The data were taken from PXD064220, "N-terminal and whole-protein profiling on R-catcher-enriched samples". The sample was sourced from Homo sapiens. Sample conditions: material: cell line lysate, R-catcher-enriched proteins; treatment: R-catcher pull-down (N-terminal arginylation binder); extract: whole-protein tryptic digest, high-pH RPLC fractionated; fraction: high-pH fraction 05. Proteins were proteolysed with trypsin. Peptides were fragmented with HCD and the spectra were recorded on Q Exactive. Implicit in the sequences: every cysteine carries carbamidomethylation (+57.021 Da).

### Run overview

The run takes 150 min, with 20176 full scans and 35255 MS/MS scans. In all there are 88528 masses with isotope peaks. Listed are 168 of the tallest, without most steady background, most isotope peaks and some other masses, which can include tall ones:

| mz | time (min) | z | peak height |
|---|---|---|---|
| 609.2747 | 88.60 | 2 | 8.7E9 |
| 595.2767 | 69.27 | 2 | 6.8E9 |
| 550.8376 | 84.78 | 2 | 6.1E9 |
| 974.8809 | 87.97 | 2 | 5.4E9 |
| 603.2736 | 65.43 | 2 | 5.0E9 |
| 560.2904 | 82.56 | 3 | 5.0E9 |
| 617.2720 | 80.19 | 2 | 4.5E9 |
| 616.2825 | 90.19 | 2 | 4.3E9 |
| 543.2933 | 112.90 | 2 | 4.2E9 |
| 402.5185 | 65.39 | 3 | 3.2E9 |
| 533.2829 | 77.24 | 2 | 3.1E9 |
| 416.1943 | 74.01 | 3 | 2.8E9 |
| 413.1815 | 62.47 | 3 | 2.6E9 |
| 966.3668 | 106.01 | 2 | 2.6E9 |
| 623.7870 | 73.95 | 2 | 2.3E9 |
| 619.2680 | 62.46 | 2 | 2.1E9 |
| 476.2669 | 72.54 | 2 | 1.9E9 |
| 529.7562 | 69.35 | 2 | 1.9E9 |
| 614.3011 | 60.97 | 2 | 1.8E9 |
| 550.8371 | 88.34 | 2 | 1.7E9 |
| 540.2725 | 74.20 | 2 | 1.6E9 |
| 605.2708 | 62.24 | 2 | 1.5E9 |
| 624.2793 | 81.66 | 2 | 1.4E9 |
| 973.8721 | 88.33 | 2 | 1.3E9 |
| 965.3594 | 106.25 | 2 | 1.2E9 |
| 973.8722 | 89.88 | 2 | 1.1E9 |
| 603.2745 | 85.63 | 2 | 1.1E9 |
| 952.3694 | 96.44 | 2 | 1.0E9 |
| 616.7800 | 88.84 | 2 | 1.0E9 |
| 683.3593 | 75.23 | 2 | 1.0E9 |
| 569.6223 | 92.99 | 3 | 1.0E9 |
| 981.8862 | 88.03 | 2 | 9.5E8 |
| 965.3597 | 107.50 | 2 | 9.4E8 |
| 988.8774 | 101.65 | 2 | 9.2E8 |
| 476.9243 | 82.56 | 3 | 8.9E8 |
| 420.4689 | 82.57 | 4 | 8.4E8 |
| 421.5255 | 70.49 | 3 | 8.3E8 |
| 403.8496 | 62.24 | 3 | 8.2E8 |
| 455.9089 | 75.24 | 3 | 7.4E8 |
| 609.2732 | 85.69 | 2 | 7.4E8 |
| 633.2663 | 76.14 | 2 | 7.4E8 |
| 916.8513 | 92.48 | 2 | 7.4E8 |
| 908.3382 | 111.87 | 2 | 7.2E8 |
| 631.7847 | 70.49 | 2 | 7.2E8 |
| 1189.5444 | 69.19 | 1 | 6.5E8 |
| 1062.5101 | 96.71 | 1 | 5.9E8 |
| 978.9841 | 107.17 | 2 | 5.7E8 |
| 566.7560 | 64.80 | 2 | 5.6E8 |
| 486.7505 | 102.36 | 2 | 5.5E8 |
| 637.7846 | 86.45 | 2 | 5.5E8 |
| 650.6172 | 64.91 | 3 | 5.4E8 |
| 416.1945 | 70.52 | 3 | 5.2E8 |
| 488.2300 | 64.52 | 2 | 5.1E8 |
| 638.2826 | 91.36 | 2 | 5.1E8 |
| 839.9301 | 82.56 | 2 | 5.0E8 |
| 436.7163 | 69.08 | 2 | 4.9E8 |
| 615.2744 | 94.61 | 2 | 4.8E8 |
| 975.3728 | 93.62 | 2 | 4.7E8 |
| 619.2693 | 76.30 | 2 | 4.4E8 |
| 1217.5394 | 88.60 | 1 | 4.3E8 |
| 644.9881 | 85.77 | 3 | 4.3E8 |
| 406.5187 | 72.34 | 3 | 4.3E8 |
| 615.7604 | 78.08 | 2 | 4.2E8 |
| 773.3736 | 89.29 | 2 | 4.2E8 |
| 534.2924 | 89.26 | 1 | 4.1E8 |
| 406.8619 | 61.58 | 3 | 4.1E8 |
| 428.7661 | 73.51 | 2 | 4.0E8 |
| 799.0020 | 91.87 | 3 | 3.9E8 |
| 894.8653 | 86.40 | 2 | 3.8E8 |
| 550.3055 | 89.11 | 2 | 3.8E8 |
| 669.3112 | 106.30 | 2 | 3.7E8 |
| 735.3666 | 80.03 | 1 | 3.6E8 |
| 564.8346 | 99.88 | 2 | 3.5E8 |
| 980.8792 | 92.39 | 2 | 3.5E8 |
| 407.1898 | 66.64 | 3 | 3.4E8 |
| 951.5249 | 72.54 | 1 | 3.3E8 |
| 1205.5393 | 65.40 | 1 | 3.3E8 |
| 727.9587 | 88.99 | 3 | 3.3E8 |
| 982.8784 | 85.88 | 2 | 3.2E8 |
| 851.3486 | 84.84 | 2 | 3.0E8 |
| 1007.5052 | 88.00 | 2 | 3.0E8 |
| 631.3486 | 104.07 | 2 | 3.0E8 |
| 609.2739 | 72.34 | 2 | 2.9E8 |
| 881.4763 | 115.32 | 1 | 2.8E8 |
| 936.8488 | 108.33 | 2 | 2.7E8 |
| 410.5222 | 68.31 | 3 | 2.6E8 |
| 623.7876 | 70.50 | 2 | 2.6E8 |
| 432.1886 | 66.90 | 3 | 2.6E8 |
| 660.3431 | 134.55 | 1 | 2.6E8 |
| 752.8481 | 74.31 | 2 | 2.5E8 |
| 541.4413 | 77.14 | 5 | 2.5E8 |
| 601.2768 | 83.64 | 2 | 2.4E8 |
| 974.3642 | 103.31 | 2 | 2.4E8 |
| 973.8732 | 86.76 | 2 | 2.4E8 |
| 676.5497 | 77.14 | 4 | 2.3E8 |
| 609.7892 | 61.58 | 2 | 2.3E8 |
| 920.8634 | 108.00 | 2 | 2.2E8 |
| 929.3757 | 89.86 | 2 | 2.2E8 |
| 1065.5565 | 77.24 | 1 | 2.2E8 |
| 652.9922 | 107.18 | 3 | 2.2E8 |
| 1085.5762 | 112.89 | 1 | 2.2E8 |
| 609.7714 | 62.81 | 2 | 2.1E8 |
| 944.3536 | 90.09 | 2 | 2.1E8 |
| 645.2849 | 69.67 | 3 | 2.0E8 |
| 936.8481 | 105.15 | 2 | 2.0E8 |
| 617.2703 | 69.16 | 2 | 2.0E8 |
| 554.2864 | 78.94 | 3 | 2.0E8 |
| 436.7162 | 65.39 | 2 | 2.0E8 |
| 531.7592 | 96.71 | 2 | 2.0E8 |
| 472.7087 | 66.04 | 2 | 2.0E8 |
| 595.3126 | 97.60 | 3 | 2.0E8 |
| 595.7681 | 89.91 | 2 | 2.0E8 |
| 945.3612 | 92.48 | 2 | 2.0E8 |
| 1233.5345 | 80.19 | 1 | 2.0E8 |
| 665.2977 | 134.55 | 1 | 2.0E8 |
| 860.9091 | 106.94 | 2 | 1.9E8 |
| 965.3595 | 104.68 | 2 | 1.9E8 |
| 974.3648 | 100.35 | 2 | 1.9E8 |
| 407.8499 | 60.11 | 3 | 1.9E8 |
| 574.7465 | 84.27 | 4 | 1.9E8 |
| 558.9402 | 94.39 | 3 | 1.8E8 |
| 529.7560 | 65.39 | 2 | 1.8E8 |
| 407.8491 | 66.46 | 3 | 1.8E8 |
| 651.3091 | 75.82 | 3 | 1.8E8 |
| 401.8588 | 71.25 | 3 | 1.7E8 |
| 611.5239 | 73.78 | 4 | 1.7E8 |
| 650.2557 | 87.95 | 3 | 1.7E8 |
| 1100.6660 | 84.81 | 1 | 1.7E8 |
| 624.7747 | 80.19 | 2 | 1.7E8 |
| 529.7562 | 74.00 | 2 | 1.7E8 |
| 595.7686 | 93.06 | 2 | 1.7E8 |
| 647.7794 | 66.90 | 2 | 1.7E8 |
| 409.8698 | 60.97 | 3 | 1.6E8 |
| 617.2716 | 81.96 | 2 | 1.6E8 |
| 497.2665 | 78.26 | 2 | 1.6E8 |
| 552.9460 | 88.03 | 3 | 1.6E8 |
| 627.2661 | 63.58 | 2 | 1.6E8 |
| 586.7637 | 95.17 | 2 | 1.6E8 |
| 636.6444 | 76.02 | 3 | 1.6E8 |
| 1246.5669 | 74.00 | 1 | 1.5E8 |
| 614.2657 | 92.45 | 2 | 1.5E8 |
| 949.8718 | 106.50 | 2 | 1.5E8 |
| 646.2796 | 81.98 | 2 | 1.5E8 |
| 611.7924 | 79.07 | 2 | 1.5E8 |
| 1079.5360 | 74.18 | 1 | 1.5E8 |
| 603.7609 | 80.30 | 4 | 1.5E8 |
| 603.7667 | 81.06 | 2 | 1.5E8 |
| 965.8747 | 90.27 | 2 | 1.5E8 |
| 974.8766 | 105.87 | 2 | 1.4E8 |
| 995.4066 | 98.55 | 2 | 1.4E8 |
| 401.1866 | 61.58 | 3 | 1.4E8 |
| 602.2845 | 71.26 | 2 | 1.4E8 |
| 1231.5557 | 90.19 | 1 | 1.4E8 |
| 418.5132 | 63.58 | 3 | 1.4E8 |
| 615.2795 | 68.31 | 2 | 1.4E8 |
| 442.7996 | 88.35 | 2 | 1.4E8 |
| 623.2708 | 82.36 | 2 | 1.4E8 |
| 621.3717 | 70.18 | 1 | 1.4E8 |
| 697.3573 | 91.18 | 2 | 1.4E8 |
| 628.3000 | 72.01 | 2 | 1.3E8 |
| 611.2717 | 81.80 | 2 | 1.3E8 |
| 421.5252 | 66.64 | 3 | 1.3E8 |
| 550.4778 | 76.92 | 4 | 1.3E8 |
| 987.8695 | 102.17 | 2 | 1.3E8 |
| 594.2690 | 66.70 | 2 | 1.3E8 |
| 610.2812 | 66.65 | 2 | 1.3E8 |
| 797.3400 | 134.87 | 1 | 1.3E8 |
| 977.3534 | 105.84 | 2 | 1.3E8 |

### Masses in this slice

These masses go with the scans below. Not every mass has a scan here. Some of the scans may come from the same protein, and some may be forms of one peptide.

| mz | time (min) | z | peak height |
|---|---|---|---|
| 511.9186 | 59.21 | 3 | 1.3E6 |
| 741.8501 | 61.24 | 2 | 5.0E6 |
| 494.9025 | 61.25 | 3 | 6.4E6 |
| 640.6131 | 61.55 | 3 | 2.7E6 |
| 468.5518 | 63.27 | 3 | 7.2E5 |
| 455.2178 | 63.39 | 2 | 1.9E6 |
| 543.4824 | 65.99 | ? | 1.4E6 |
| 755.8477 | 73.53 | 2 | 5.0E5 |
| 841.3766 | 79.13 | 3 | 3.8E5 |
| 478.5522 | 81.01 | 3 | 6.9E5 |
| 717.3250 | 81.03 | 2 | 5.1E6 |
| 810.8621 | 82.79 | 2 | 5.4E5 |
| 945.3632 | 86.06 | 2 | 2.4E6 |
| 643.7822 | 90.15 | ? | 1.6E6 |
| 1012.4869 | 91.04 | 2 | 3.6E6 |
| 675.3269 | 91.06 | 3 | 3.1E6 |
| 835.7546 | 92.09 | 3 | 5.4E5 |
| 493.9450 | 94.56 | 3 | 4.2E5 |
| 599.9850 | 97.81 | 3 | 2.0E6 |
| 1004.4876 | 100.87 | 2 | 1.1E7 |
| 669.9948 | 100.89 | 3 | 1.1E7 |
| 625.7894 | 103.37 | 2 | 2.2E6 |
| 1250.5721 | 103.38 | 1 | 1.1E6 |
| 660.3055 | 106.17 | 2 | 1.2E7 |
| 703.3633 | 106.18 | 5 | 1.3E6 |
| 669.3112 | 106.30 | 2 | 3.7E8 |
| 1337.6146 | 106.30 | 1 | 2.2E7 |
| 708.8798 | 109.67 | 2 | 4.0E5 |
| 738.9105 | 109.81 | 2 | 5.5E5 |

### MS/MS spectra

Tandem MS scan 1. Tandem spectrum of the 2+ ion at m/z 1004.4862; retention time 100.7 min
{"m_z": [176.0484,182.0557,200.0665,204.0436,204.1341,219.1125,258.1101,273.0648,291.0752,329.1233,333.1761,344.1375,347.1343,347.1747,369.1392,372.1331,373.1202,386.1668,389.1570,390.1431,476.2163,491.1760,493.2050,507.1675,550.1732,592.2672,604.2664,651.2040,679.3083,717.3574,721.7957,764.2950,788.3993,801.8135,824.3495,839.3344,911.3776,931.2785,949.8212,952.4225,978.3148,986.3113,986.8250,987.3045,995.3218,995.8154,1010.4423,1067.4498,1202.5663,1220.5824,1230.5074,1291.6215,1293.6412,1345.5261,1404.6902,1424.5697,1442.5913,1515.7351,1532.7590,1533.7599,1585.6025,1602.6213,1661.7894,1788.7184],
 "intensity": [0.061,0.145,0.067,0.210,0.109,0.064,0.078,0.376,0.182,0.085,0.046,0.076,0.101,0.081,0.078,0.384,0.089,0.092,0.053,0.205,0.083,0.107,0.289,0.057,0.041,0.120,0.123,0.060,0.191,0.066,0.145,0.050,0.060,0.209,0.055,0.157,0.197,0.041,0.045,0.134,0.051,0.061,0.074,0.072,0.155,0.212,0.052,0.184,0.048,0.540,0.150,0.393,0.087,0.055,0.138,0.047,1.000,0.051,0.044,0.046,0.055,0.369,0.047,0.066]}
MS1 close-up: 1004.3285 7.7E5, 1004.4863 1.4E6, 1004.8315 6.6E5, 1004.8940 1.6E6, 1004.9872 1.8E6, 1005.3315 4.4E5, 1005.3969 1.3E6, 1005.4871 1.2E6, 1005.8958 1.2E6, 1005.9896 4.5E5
Proposed peptide: FAQEQIAPLVSTMDENSK (prob. 99%)
Annotation: 219.1125: b2; 347.1747: b3; 386.1668: int. QEQ; 476.2163: b4; 592.2672: y5; 604.2664: b5; 717.3574: b6; 788.3993: b7; 824.3495: y7; 911.3776: y8; 1010.4423: y9; 1202.5663: y11-H2O; 1220.5824: y11; 1291.6215: y12; 1404.6902: y13; 1515.7351: y14-NH3; 1532.7590: y14; 1533.7599: y14 13C; 1661.7894: y15

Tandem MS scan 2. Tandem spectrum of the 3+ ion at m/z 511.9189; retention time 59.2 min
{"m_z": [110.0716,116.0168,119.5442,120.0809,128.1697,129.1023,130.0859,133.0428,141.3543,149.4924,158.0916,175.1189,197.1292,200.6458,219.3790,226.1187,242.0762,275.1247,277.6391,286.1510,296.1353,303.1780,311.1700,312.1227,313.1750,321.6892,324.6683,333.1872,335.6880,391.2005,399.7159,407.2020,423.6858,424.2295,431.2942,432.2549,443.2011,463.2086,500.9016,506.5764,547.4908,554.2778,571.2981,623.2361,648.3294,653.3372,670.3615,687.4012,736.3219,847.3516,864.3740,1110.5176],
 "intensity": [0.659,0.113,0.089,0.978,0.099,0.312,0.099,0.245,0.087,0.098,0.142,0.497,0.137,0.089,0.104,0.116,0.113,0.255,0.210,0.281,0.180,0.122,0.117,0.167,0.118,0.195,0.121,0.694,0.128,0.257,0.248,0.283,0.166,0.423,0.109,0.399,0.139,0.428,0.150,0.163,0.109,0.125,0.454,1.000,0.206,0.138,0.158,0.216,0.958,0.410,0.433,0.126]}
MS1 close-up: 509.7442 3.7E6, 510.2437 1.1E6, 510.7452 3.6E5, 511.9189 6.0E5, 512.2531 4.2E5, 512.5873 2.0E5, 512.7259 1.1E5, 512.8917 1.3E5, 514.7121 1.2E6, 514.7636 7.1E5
Proposed peptide: KGTHFVQLCCQR (prob. 99%)
Annotation: 110.0716: immonium H; 120.0809: immonium F; 133.0428: immonium C(cam); 158.0916: y1-NH3; 175.1189: y1; 277.6391: b5-NH3 2+; 286.1510: b5 2+; 296.1353: int. GTH; 303.1780: y2; 312.1227: y4 2+; 335.6880: b6 2+; 391.2005: b7-NH3 2+; 399.7159: b7 2+; 407.2020: b4-NH3; 424.2295: b4; 443.2011: int. GTHF; 463.2086: y3; 554.2778: b5-NH3; 571.2981: b5; 623.2361: y4; 653.3372: b6-NH3; 670.3615: b6; 736.3219: y5; 847.3516: y6-NH3; 864.3740: y6; 1110.5176: y8

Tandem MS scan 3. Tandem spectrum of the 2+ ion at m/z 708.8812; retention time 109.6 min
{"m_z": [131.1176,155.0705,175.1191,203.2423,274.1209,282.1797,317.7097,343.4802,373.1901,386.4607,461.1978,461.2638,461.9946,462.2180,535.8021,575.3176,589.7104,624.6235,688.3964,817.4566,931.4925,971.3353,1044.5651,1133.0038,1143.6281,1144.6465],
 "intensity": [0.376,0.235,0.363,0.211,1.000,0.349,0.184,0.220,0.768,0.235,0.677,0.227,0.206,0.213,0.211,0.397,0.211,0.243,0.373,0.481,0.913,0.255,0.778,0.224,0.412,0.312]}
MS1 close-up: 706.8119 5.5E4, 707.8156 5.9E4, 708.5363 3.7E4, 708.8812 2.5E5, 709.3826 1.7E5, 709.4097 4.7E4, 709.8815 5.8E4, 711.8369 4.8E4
Proposed peptide: LCVLNEILGTER (prob. 99%)
Annotation: 175.1191: y1; 274.1209: b2; 373.1901: b3; 575.3176: y5; 688.3964: y6; 817.4566: y7; 931.4925: y8; 1044.5651: y9; 1143.6281: y10

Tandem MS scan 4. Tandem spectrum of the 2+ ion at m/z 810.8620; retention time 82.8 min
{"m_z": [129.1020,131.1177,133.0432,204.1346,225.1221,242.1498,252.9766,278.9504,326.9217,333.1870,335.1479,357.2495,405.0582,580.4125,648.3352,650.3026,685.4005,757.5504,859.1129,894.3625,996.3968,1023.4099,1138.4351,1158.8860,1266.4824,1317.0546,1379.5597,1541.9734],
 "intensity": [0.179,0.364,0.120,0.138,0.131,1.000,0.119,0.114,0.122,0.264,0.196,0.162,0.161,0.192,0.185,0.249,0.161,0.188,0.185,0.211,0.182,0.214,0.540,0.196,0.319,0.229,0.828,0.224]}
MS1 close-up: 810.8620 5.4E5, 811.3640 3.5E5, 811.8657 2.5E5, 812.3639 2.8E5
Proposed peptide: LQLQDEEDDSLCR (prob. 99%)
Annotation: 133.0432: immonium C(cam); 225.1221: b2-NH3; 242.1498: b2; 335.1479: y2; 650.3026: y5; 894.3625: y7; 1023.4099: y8; 1138.4351: y9; 1266.4824: y10; 1379.5597: y11

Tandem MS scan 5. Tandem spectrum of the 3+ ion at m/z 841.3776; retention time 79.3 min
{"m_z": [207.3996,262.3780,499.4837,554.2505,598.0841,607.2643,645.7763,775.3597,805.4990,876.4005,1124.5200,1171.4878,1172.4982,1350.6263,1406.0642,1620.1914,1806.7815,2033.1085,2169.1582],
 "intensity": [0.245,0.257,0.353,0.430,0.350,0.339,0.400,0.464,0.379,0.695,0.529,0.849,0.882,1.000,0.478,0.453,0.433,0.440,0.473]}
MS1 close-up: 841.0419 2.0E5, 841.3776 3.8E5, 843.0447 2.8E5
Proposed peptide: RHLANMM(+15.99)GEDPETFTQEDIDR isolated at M+1 (prob. 30%); alternatively RHLANM(+15.99)MGEDPETFTQEDIDR isolated at M+1 (prob. 25%)
Annotation for the first candidate: 554.2505: y9-NH3 2+; 775.3597: y6; 876.4005: y7; 1124.5200: y9; 1171.4878: b10; 1172.4982: b10 13C; 1350.6263: y11

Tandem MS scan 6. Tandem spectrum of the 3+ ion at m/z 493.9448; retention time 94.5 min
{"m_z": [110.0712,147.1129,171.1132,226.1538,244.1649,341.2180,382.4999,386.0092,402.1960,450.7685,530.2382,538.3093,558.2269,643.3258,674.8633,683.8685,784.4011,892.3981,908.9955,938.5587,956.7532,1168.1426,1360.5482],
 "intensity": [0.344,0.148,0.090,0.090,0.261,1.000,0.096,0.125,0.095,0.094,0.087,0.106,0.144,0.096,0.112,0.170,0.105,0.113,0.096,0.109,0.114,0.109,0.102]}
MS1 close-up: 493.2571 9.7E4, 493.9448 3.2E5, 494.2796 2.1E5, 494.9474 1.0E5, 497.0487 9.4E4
Proposed peptide: LGSFHELLLEPPK (prob. 99%)
Annotation: 110.0712: immonium H; 147.1129: y1; 171.1132: b2; 226.1538: y2-H2O; 244.1649: y2; 341.2180: y3; 538.3093: y9 2+; 674.8633: y12-H2O 2+; 683.8685: y12 2+; 784.4011: b7; 938.5587: y8

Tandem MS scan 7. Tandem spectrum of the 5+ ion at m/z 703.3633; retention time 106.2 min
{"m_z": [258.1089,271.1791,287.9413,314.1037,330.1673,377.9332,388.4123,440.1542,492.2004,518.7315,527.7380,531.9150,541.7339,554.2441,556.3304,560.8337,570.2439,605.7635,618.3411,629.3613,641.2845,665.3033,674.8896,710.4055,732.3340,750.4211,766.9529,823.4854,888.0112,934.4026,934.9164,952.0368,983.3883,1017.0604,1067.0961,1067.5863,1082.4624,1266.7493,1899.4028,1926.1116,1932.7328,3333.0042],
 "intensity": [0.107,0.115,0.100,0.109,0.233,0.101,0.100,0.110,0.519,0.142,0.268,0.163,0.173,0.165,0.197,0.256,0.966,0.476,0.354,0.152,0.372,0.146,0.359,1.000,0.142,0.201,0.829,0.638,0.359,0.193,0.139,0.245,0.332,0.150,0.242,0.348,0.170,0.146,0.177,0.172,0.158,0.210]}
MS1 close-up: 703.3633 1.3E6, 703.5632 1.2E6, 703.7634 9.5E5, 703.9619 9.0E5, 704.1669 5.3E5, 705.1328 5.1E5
Proposed peptide: (-17.03)-QAPHHAADDGVGAAVTEQELLALDTIRPEHVLR (prob. 99%)
Annotation: 258.1089: int. EQ; 271.1791: y2-NH3; 330.1673: int. VTE; 492.2004: b10 2+; 541.7339: b11 2+; 554.2441: b5; 560.8337: y9 2+; 570.2439: b12 2+; 605.7635: b13 2+; 618.3411: y10 2+; 641.2845: b14 2+; 674.8896: y11 2+; 710.4055: y12 2+; 732.3340: b16-H2O 2+; 750.4211: y6; 766.9529: y13 2+; 823.4854: y14 2+; 888.0112: y15 2+; 934.4026: b19 2+; 952.0368: y16 2+; 983.3883: b10; 1067.0961: y18 2+; 1082.4624: b11

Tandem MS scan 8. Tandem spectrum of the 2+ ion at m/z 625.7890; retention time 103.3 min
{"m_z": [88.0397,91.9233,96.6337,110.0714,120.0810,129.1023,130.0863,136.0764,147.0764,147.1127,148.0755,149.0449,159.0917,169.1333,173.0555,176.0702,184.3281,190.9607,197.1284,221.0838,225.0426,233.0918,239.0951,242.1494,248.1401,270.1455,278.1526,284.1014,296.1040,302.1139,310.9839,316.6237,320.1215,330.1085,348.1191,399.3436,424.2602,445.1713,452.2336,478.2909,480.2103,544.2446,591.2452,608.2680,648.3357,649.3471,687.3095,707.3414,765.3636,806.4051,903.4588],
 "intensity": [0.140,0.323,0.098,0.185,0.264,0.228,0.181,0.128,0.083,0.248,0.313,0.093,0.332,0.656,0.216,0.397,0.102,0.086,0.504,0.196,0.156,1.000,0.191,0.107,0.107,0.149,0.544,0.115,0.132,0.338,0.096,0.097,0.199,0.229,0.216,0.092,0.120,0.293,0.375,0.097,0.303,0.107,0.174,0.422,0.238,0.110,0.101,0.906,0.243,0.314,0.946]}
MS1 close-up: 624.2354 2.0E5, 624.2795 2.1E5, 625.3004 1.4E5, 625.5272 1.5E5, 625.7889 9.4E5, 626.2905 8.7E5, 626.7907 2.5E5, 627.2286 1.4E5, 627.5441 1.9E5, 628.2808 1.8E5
Proposed peptide: (+27.99)-FGDPVVQSDMK (prob. 90%)
Annotation: 88.0397: immonium D; 120.0810: immonium F; 129.1023: y1-H2O; 130.0863: y1-NH3; 147.1127: y1; 148.0755: a1; 169.1333: int. PV-CO; 173.0555: int. GD; 176.0702: b1; 197.1284: int. PV; 233.0918: b2; 278.1526: y2; 320.1215: a3; 330.1085: b3-H2O; 348.1191: b3; 445.1713: b4; 452.2336: y8 2+; 480.2103: y4; 544.2446: b5; 591.2452: y5-NH3; 608.2680: y5; 707.3414: y6; 806.4051: y7; 903.4588: y8

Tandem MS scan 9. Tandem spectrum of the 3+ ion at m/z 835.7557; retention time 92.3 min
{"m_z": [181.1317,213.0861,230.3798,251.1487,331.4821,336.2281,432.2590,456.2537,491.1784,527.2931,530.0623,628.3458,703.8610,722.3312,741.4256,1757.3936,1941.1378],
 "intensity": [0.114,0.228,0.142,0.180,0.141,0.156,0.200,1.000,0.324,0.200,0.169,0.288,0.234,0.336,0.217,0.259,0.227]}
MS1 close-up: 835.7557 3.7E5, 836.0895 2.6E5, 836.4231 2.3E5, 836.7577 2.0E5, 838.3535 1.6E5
Proposed peptide: HLLQDDISSSYTTTTTITAPPSR (prob. 60%)
Annotation: 251.1487: b2; 456.2537: y4; 527.2931: y5; 628.3458: y6; 722.3312: b13-H2O 2+; 741.4256: y7

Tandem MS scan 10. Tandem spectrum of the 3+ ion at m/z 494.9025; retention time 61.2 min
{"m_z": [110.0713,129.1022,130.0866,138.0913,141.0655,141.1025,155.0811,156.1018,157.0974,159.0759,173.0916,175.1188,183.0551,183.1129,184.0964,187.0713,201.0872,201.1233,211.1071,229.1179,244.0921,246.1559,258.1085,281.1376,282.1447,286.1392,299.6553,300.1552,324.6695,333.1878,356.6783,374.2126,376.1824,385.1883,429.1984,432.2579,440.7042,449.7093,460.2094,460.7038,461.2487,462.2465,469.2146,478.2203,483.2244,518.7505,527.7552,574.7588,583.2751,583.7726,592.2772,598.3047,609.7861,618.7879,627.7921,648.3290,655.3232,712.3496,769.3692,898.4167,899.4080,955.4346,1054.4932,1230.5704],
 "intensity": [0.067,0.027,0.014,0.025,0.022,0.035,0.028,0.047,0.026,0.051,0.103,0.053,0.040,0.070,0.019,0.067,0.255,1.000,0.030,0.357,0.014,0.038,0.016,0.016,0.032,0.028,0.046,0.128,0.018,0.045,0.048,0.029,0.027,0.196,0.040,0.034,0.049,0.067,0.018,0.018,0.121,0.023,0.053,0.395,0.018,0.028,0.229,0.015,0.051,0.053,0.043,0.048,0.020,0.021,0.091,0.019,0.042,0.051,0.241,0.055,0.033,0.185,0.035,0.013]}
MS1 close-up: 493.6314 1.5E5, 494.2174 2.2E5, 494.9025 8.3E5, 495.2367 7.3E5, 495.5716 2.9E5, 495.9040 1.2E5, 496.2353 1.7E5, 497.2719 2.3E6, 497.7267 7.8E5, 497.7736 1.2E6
Proposed peptide: DLAEVGEGGGHSQAR (prob. 99%)
Annotation: 110.0713: immonium H; 129.1022: int. VG-CO; 157.0974: int. VG; 159.0759: int. GE-CO; 173.0916: int. AE-CO; 175.1188: y1; 187.0713: int. GE; 201.0872: int. AE; 201.1233: a2; 211.1071: b2-H2O; 229.1179: b2; 244.0921: int. GEG; 246.1559: y2; 282.1447: b3-H2O; 286.1392: int. EVG; 299.6553: y5 2+; 300.1552: b3; 356.6783: y7 2+; 374.2126: y3; 376.1824: y8-H2O 2+; 385.1883: y8 2+; 429.1984: b4; 440.7042: y9-H2O 2+; 449.7093: y9 2+; 461.2487: y4; 469.2146: y10-H2O 2+; 478.2203: y10 2+; 518.7505: y11-H2O 2+; 527.7552: y11 2+; 583.2751: y12-H2O 2+; 583.7726: y12-H2O 2+ 13C; 592.2772: y12 2+; 598.3047: y5; 618.7879: y13-H2O 2+; 627.7921: y13 2+; 655.3232: y6; 712.3496: y7; 769.3692: y8; 898.4167: y9; 955.4346: y10; 1054.4932: y11

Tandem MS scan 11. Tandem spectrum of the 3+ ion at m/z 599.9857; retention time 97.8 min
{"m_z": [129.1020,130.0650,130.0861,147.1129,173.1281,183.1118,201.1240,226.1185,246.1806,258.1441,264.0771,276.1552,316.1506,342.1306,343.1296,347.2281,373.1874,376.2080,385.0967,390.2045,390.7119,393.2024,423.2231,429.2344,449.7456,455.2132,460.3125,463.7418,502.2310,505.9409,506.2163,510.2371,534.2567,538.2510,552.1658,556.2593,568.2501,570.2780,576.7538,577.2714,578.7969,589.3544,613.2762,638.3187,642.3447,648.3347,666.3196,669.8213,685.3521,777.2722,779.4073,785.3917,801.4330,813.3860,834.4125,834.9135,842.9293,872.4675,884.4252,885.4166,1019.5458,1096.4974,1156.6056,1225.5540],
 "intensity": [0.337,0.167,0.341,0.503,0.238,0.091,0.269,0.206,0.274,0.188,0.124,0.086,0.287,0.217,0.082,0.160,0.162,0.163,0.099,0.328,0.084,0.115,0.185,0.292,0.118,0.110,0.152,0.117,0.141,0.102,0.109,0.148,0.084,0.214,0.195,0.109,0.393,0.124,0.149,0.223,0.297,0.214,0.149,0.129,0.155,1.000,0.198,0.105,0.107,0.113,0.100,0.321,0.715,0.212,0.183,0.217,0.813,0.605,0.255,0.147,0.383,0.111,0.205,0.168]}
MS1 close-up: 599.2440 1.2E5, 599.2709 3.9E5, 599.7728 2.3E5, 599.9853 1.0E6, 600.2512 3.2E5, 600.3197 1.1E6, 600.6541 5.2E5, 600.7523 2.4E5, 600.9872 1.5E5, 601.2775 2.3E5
Proposed peptide: no confident match

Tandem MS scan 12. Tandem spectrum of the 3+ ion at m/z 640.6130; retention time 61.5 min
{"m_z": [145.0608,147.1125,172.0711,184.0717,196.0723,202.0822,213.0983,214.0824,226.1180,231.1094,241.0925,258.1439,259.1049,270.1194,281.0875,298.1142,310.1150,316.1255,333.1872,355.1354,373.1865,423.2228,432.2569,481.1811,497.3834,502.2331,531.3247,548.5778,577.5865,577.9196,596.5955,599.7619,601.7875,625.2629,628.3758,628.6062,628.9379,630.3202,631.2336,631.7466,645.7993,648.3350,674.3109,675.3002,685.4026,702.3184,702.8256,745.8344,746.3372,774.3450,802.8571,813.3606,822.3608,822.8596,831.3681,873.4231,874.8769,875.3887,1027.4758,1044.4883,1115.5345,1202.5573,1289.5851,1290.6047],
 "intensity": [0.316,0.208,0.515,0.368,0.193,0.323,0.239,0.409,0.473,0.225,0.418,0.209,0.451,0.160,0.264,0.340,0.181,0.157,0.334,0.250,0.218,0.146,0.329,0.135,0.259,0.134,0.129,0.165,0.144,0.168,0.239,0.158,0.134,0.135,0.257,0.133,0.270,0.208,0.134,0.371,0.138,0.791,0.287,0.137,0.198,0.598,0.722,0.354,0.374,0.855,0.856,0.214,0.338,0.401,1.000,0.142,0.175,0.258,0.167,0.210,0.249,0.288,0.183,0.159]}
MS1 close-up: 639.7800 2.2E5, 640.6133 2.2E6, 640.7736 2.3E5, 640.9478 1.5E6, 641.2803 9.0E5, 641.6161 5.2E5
Proposed peptide: GSGGGGGSGGGGSGGGRGAGGEENK (prob. 90%)
Annotation: 145.0608: b2; 147.1125: y1; 172.0711: int. GGG; 184.0717: b3-H2O; 202.0822: b3; 231.1094: a4; 241.0925: b4-H2O; 259.1049: b4; 298.1142: b5-H2O; 316.1255: b5; 355.1354: b6-H2O; 702.3184: y17 2+; 702.8256: y17 2+ 13C; 745.8344: y18 2+; 746.3372: y18 2+ 13C; 774.3450: y19 2+; 802.8571: y20 2+; 822.3608: y21-H2O 2+; 822.8596: y21-NH3 2+; 831.3681: y21 2+; 1289.5851: y15

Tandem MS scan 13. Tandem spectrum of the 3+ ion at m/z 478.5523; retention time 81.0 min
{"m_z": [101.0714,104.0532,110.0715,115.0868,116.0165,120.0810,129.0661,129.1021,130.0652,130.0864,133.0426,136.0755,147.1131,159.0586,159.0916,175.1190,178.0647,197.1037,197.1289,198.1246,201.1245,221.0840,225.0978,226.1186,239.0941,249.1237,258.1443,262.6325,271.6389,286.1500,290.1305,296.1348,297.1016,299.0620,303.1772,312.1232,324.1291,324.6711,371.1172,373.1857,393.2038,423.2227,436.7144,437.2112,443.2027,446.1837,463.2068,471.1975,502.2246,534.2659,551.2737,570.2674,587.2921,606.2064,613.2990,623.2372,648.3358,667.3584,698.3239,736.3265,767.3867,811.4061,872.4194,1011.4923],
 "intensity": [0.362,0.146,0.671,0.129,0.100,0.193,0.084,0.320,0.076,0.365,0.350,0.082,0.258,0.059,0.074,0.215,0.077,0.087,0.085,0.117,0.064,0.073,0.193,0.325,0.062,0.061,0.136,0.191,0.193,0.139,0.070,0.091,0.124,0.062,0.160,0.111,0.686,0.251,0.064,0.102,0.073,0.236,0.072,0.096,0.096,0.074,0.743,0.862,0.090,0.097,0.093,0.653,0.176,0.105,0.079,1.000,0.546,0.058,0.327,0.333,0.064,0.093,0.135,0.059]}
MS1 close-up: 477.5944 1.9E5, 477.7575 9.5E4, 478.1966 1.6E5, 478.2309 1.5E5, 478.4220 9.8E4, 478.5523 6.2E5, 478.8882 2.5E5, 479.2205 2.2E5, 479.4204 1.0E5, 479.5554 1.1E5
Relative to scan 2, this peptide measures about 100.10 Da lighter. Recurring here: scan 2's y1, y2, y3, y4, y4 2+ and y5. Shifted by that mass: that scan's b4 to 324.1291 (b3 here), b5 to 471.1975 (b4 here), b6 to 570.2674 (b5 here).
Proposed peptide: (+27.99)-GTHFVQLCCQR (prob. 80%); alternatively GT(+27.99)HFVQLCCQR (prob. 5%)
Annotation for the first candidate: 101.0714: immonium Q; 110.0715: immonium H; 120.0810: immonium F; 133.0426: immonium C(cam); 175.1190: y1; 286.1500: y2-NH3; 296.1348: a3; 303.1772: y2; 312.1232: y4 2+; 324.1291: b3; 443.2027: a4; 446.1837: y3-NH3; 463.2068: y3; 471.1975: b4; 570.2674: b5; 606.2064: y4-NH3; 623.2372: y4; 698.3239: b6; 736.3265: y5; 811.4061: b7

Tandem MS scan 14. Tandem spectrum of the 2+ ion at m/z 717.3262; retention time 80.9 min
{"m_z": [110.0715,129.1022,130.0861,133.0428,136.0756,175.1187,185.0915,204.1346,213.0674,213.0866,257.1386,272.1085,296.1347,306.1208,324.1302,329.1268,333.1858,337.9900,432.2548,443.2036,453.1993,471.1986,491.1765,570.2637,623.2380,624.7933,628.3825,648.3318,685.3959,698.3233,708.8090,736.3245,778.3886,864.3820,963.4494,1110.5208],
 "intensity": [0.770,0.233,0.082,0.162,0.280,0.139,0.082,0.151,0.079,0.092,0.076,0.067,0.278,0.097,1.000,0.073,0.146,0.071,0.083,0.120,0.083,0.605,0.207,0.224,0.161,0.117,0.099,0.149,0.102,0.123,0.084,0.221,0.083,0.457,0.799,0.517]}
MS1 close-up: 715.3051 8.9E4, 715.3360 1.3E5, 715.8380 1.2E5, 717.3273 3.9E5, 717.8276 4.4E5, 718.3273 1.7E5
Against scan 2, this peptide measures about 100.10 Da lighter. Recurring here: scan 2's y1, y4, y5, y6 and y8. Moved by the same mass: scan 2's b4 to 324.1302 (b3 here), b5 to 471.1986 (b4 here), b6 to 570.2637 (b5 here).
Proposed peptide: (+27.99)-GTHFVQLCCQR (prob. 80%); alternatively GT(+27.99)HFVQLCCQR (prob. 5%)
Annotation for the first candidate: 110.0715: immonium H; 133.0428: immonium C(cam); 175.1187: y1; 296.1347: a3; 306.1208: b3-H2O; 324.1302: b3; 443.2036: a4; 471.1986: b4; 570.2637: b5; 623.2380: y4; 698.3233: b6; 708.8090: precursor-NH3 2+; 736.3245: y5; 864.3820: y6; 963.4494: y7; 1110.5208: y8

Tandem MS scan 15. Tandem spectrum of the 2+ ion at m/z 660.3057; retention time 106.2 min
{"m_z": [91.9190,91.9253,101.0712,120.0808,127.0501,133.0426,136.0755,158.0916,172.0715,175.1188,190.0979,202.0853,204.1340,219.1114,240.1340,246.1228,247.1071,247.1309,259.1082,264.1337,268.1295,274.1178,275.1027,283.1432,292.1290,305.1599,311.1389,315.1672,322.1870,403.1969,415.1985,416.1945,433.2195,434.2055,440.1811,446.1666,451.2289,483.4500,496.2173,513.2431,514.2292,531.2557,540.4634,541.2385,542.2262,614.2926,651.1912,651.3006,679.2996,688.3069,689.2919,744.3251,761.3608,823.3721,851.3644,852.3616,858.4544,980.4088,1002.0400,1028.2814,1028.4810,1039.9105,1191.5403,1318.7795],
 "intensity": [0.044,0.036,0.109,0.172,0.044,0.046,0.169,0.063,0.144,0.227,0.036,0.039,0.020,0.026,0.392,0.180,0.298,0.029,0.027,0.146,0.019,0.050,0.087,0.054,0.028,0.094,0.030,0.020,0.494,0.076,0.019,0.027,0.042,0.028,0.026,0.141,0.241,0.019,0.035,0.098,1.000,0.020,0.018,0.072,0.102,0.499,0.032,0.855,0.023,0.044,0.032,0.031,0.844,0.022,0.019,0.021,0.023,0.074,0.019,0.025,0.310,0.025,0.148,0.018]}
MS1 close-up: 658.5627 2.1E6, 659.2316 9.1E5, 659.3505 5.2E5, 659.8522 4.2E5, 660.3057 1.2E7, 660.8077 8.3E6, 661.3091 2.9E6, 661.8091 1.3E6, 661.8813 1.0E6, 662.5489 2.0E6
Proposed peptide: QYD(-18.01)GIFYEFR (prob. 85%)
Annotation: 101.0712: a1; 120.0808: immonium F; 136.0755: immonium Y; 158.0916: y1-NH3; 175.1188: y1; 264.1337: a2; 268.1295: int. D(-18.01)GI; 274.1178: b2-H2O; 275.1027: b2-NH3; 283.1432: int. FY-CO; 292.1290: b2; 305.1599: y2-NH3; 311.1389: int. FY; 322.1870: y2; 415.1985: int. D(-18.01)GIF; 433.2195: y3-H2O; 434.2055: y3-NH3; 440.1811: int. FYE; 446.1666: b4; 451.2289: y3; 541.2385: b5-H2O; 542.2262: b5-NH3; 614.2926: y4; 651.3006: precursor-H2O 2+; 688.3069: b6-H2O; 689.2919: b6-NH3; 761.3608: y5; 851.3644: b7-H2O; 852.3616: b7-NH3; 980.4088: b8-H2O; 1028.4810: y8; 1191.5403: y9

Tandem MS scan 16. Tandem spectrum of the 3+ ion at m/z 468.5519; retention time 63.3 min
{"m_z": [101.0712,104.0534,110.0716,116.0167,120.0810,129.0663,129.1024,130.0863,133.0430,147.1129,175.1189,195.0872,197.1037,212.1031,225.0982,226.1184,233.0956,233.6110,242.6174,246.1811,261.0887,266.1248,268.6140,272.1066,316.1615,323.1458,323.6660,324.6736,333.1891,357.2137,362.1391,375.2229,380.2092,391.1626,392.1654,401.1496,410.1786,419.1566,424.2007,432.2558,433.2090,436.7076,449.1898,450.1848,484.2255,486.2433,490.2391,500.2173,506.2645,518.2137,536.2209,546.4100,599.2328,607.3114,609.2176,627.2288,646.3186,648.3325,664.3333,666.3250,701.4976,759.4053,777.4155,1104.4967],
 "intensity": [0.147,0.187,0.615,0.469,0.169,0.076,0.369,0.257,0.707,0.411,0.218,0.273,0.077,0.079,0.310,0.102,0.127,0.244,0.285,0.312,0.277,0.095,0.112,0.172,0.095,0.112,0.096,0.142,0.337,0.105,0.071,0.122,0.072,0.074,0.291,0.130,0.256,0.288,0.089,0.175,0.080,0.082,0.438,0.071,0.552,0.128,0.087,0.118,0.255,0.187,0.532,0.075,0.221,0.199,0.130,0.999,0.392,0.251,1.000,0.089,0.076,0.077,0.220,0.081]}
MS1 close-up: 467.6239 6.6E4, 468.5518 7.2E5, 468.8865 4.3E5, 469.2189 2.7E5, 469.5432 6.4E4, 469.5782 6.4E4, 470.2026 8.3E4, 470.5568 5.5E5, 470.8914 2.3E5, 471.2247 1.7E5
Proposed peptide: HGAGSGCLGTMEVK (prob. 99%)
Annotation: 101.0712: int. GA-CO; 104.0534: immonium M; 110.0716: immonium H; 129.0663: int. GA; 129.1024: y1-H2O; 130.0863: y1-NH3; 133.0430: immonium C(cam); 147.1129: y1; 195.0872: b2; 225.0982: b6-H2O 2+; 233.0956: int. TM; 246.1811: y2; 261.0887: int. ME; 266.1248: b3; 323.1458: b4; 323.6660: y6-H2O 2+; 357.2137: y3-H2O; 362.1391: int. TME; 375.2229: y3; 380.2092: y7-H2O 2+; 392.1654: b5-H2O; 410.1786: b5; 419.1566: int. GTME; 449.1898: b6-H2O; 506.2645: y4; 599.2328: a7; 607.3114: y5; 609.2176: b7-H2O; 627.2288: b7; 646.3186: y6-H2O; 664.3333: y6; 759.4053: y7-H2O; 777.4155: y7

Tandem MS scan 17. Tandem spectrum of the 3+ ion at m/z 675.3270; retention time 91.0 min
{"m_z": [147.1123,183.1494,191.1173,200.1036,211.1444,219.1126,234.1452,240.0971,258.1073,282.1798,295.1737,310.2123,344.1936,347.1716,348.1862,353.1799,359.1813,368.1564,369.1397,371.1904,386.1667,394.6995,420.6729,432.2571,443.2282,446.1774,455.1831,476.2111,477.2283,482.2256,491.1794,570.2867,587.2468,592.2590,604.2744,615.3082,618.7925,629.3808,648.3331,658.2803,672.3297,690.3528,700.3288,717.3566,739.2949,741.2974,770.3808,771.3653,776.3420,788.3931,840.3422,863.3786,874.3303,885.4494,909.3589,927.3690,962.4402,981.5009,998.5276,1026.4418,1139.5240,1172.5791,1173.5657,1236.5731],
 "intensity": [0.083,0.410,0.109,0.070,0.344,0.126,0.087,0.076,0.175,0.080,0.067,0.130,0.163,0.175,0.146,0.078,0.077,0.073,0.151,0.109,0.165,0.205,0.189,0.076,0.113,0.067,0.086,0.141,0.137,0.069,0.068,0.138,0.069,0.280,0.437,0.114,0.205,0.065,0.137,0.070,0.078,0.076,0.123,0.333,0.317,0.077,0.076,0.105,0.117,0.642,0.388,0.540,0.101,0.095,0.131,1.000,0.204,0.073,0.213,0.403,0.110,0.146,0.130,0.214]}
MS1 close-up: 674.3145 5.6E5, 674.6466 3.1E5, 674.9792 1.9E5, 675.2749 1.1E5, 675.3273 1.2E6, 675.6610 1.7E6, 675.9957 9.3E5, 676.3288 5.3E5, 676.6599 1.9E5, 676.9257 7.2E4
Against scan 1, this peptide measures about 16.00 Da heavier. Shared peaks include that scan's b2, b3, b4, b5, b6, b7 and y5. Moved by the same mass: that scan's y7 to 840.3422, y8 to 927.3690, y9 to 1026.4418, y11 to 1236.5731.
Proposed peptide: FAQEQIAPLVSTM(+15.99)DENSK (prob. 99%)
Annotation: 147.1123: y1; 183.1494: int. PL-CO; 191.1173: a2; 200.1036: int. AQ; 211.1444: int. PL; 219.1126: b2; 234.1452: y2; 240.0971: int. QE-H2O; 258.1073: int. QE; 282.1798: int. IAP; 310.2123: int. PLV; 347.1716: b3; 348.1862: y3; 353.1799: int. EQI-H2O; 368.1564: int. QEQ-H2O; 371.1904: int. EQI; 386.1667: int. QEQ; 420.6729: y7 2+; 455.1831: y8-H2O 2+; 476.2111: b4; 477.2283: y4; 587.2468: b5-NH3; 592.2590: y5; 604.2744: b5; 618.7925: y11 2+; 700.3288: b6-NH3; 717.3566: b6; 739.2949: y6; 770.3808: b7-H2O; 771.3653: b7-NH3; 776.3420: y7-CH4SO; 788.3931: b7; 840.3422: y7; 863.3786: y8-CH4SO; 885.4494: b8; 909.3589: y8-H2O; 927.3690: y8; 962.4402: y9-CH4SO; 981.5009: b9-NH3; 998.5276: b9; 1026.4418: y9; 1139.5240: y10; 1172.5791: y11-CH4SO; 1236.5731: y11

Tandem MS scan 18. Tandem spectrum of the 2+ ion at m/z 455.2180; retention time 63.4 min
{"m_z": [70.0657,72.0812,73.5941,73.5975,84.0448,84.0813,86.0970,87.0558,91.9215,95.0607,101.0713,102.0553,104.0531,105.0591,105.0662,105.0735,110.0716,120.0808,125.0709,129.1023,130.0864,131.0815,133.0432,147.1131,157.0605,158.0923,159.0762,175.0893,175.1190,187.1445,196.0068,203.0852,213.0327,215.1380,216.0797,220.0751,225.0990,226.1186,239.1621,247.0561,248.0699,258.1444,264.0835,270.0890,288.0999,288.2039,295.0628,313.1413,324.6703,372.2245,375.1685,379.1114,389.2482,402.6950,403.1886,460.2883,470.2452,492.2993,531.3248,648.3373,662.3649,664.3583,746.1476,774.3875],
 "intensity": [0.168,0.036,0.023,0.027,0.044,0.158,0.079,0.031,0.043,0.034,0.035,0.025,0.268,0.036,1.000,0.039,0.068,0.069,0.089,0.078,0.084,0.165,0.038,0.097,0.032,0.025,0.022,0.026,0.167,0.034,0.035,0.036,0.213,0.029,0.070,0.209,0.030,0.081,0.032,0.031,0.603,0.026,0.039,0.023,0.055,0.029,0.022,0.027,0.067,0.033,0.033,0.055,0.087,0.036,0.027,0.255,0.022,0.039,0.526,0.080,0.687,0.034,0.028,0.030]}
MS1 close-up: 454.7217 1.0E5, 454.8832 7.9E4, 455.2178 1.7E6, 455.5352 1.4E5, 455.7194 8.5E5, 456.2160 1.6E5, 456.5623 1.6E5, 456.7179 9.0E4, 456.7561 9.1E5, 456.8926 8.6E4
Proposed peptide: SCMAATLR (prob. 99%)
Annotation: 86.0970: immonium L/I; 104.0531: immonium M; 133.0432: immonium C(cam); 158.0923: y1-NH3; 175.0893: int. MA-CO; 175.1190: y1; 187.1445: int. TL-CO; 203.0852: int. MA; 215.1380: int. TL; 220.0751: a2; 248.0699: b2; 288.2039: y2; 372.2245: y3-NH3; 375.1685: int. MAAT; 379.1114: b3; 389.2482: y3; 402.6950: y7-H2O 2+; 403.1886: y7-NH3 2+; 460.2883: y4; 531.3248: y5; 662.3649: y6

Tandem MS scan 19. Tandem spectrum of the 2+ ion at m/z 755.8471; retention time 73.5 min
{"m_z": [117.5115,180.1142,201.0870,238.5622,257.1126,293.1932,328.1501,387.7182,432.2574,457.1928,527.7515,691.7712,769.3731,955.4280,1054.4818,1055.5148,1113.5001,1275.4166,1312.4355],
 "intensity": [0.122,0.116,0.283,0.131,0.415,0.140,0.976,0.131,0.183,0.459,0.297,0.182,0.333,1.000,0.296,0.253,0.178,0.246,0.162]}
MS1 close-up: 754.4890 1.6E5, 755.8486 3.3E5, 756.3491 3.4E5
Proposed peptide: (+27.99)-DLAEVGEGGGHSQAR (prob. 40%)
Annotation: 201.0870: int. AE; 257.1126: b2; 328.1501: b3; 457.1928: b4; 527.7515: y11 2+; 769.3731: y8; 955.4280: y10; 1054.4818: y11

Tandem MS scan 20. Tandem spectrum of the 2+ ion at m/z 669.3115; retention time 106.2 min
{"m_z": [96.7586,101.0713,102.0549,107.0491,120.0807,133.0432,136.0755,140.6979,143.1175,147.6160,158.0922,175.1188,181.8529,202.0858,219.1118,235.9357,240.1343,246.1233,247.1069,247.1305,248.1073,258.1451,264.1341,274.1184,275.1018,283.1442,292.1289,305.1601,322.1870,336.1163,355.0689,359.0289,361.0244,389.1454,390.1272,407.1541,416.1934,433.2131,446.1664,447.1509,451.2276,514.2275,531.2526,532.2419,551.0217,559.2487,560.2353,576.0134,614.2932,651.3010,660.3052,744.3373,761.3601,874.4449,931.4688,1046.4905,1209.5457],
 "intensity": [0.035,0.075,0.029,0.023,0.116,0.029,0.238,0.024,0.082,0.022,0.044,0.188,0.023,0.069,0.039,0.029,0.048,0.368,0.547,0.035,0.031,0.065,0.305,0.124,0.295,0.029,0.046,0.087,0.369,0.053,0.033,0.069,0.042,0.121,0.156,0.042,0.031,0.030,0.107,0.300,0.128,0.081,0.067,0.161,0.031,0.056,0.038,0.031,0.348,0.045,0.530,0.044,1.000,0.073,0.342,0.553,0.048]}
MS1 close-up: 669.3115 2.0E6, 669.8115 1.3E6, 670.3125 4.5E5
Compared with scan 15, this peptide measures about 18.01 Da heavier. The peaks in common include scan 15's b2, y1, y2, y3, y4 and y5. Shifted by that mass: scan 15's y8 to 1046.4905, y9 to 1209.5457.
Proposed peptide: QYDGIFYEFR (prob. 99%)
Annotation: 101.0713: a1; 102.0549: immonium E; 120.0807: immonium F; 136.0755: immonium Y; 158.0922: y1-NH3; 175.1188: y1; 264.1341: a2; 274.1184: b2-H2O; 275.1018: b2-NH3; 292.1289: b2; 305.1601: y2-NH3; 322.1870: y2; 336.1163: int. YDG; 389.1454: b3-H2O; 390.1272: b3-NH3; 407.1541: b3; 446.1664: b4-H2O; 447.1509: b4-NH3; 451.2276: y3; 559.2487: b5-H2O; 560.2353: b5-NH3; 614.2932: y4; 660.3052: precursor-H2O 2+; 744.3373: y5-NH3; 761.3601: y5; 874.4449: y6; 931.4688: y7; 1046.4905: y8; 1209.5457: y9

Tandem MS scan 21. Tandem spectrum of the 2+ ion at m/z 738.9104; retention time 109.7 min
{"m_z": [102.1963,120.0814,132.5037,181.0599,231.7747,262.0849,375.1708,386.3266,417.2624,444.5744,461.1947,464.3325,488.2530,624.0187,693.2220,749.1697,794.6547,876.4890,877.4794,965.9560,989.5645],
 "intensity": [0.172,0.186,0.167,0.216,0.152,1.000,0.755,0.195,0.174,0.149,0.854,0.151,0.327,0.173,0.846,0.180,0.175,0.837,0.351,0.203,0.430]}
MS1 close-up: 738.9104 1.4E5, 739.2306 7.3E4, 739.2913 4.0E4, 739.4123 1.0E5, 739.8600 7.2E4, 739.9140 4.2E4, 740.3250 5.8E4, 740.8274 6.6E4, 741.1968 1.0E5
Proposed peptide: NM(+15.99)LLIPTSFSPLK (prob. 85%)
Annotation: 120.0814: immonium F; 262.0849: b2; 375.1708: b3; 488.2530: b4; 876.4890: y8; 989.5645: y9

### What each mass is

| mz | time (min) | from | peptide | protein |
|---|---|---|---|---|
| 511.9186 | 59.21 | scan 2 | KGTHFVQLCCQR | MCCC2 |
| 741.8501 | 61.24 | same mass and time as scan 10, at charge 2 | DLAEVGEGGGHSQAR | TNKS1BP1 |
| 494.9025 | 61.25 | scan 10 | DLAEVGEGGGHSQAR | TNKS1BP1 |
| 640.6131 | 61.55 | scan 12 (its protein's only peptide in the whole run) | GSGGGGGSGGGGSGGGRGAGGEENK | SRP68 (rests on one peptide) |
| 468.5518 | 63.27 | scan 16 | HGAGSGCLGTMEVK | PARD6B |
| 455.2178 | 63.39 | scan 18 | SCMAATLR | NXF1 |
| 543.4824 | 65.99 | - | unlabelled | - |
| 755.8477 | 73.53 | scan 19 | (+27.99)-DLAEVGEGGGHSQAR (only a guess) | TNKS1BP1, if the peptide is right |
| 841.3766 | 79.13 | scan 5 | RHLANMM(+15.99)GEDPETFTQEDIDR isolated at M+1 (only a guess) | MRPS9, if the peptide is right |
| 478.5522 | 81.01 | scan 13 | (+27.99)-GTHFVQLCCQR (site uncertain) | MCCC2 |
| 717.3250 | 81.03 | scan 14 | (+27.99)-GTHFVQLCCQR (site uncertain) | MCCC2 |
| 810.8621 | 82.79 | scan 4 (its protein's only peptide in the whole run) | LQLQDEEDDSLCR | RNF34 (rests on one peptide) |
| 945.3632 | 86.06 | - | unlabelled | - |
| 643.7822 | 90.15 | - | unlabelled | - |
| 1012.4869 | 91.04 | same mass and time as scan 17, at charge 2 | FAQEQIAPLVSTM(+15.99)DENSK | ACADSB |
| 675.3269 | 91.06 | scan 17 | FAQEQIAPLVSTM(+15.99)DENSK | ACADSB |
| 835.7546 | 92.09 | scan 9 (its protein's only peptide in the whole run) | HLLQDDISSSYTTTTTITAPPSR (uncertain) | SCD, if the peptide is right (rests on one peptide) |
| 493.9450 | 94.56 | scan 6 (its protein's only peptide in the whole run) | LGSFHELLLEPPK | PPP6R3 (rests on one peptide) |
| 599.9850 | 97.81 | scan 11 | unlabelled | - |
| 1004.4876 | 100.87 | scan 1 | FAQEQIAPLVSTMDENSK | ACADSB |
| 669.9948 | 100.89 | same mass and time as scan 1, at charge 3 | FAQEQIAPLVSTMDENSK | ACADSB |
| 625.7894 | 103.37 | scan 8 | (+27.99)-FGDPVVQSDMK | HSPA1A |
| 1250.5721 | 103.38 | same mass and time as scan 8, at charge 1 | (+27.99)-FGDPVVQSDMK | HSPA1A |
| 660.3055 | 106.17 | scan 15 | QYD(-18.01)GIFYEFR | NIPSNAP3A |
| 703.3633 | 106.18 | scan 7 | (-17.03)-QAPHHAADDGVGAAVTEQELLALDTIRPEHVLR | UNC119B |
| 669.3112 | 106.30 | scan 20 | QYDGIFYEFR | NIPSNAP3A |
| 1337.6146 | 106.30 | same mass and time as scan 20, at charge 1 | QYDGIFYEFR | NIPSNAP3A |
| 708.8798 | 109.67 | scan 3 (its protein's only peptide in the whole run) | LCVLNEILGTER | PREX1 (rests on one peptide) |
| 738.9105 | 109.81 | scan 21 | NM(+15.99)LLIPTSFSPLK | NIPSNAP3A |

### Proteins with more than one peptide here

- Scans 2, 13 and 14: 2 peptides of Methylcrotonoyl-CoA carboxylase beta chain, mitochondrial (MCCC2, Q9HCC0). These scans cover residues 383-394 of its 563 residues.
- Scans 15, 20 and 21: 2 peptides of Protein NipSnap homolog 3A (NIPSNAP3A, Q9UFN0). These scans cover residues 31-40 and 235-247 of its 247 residues.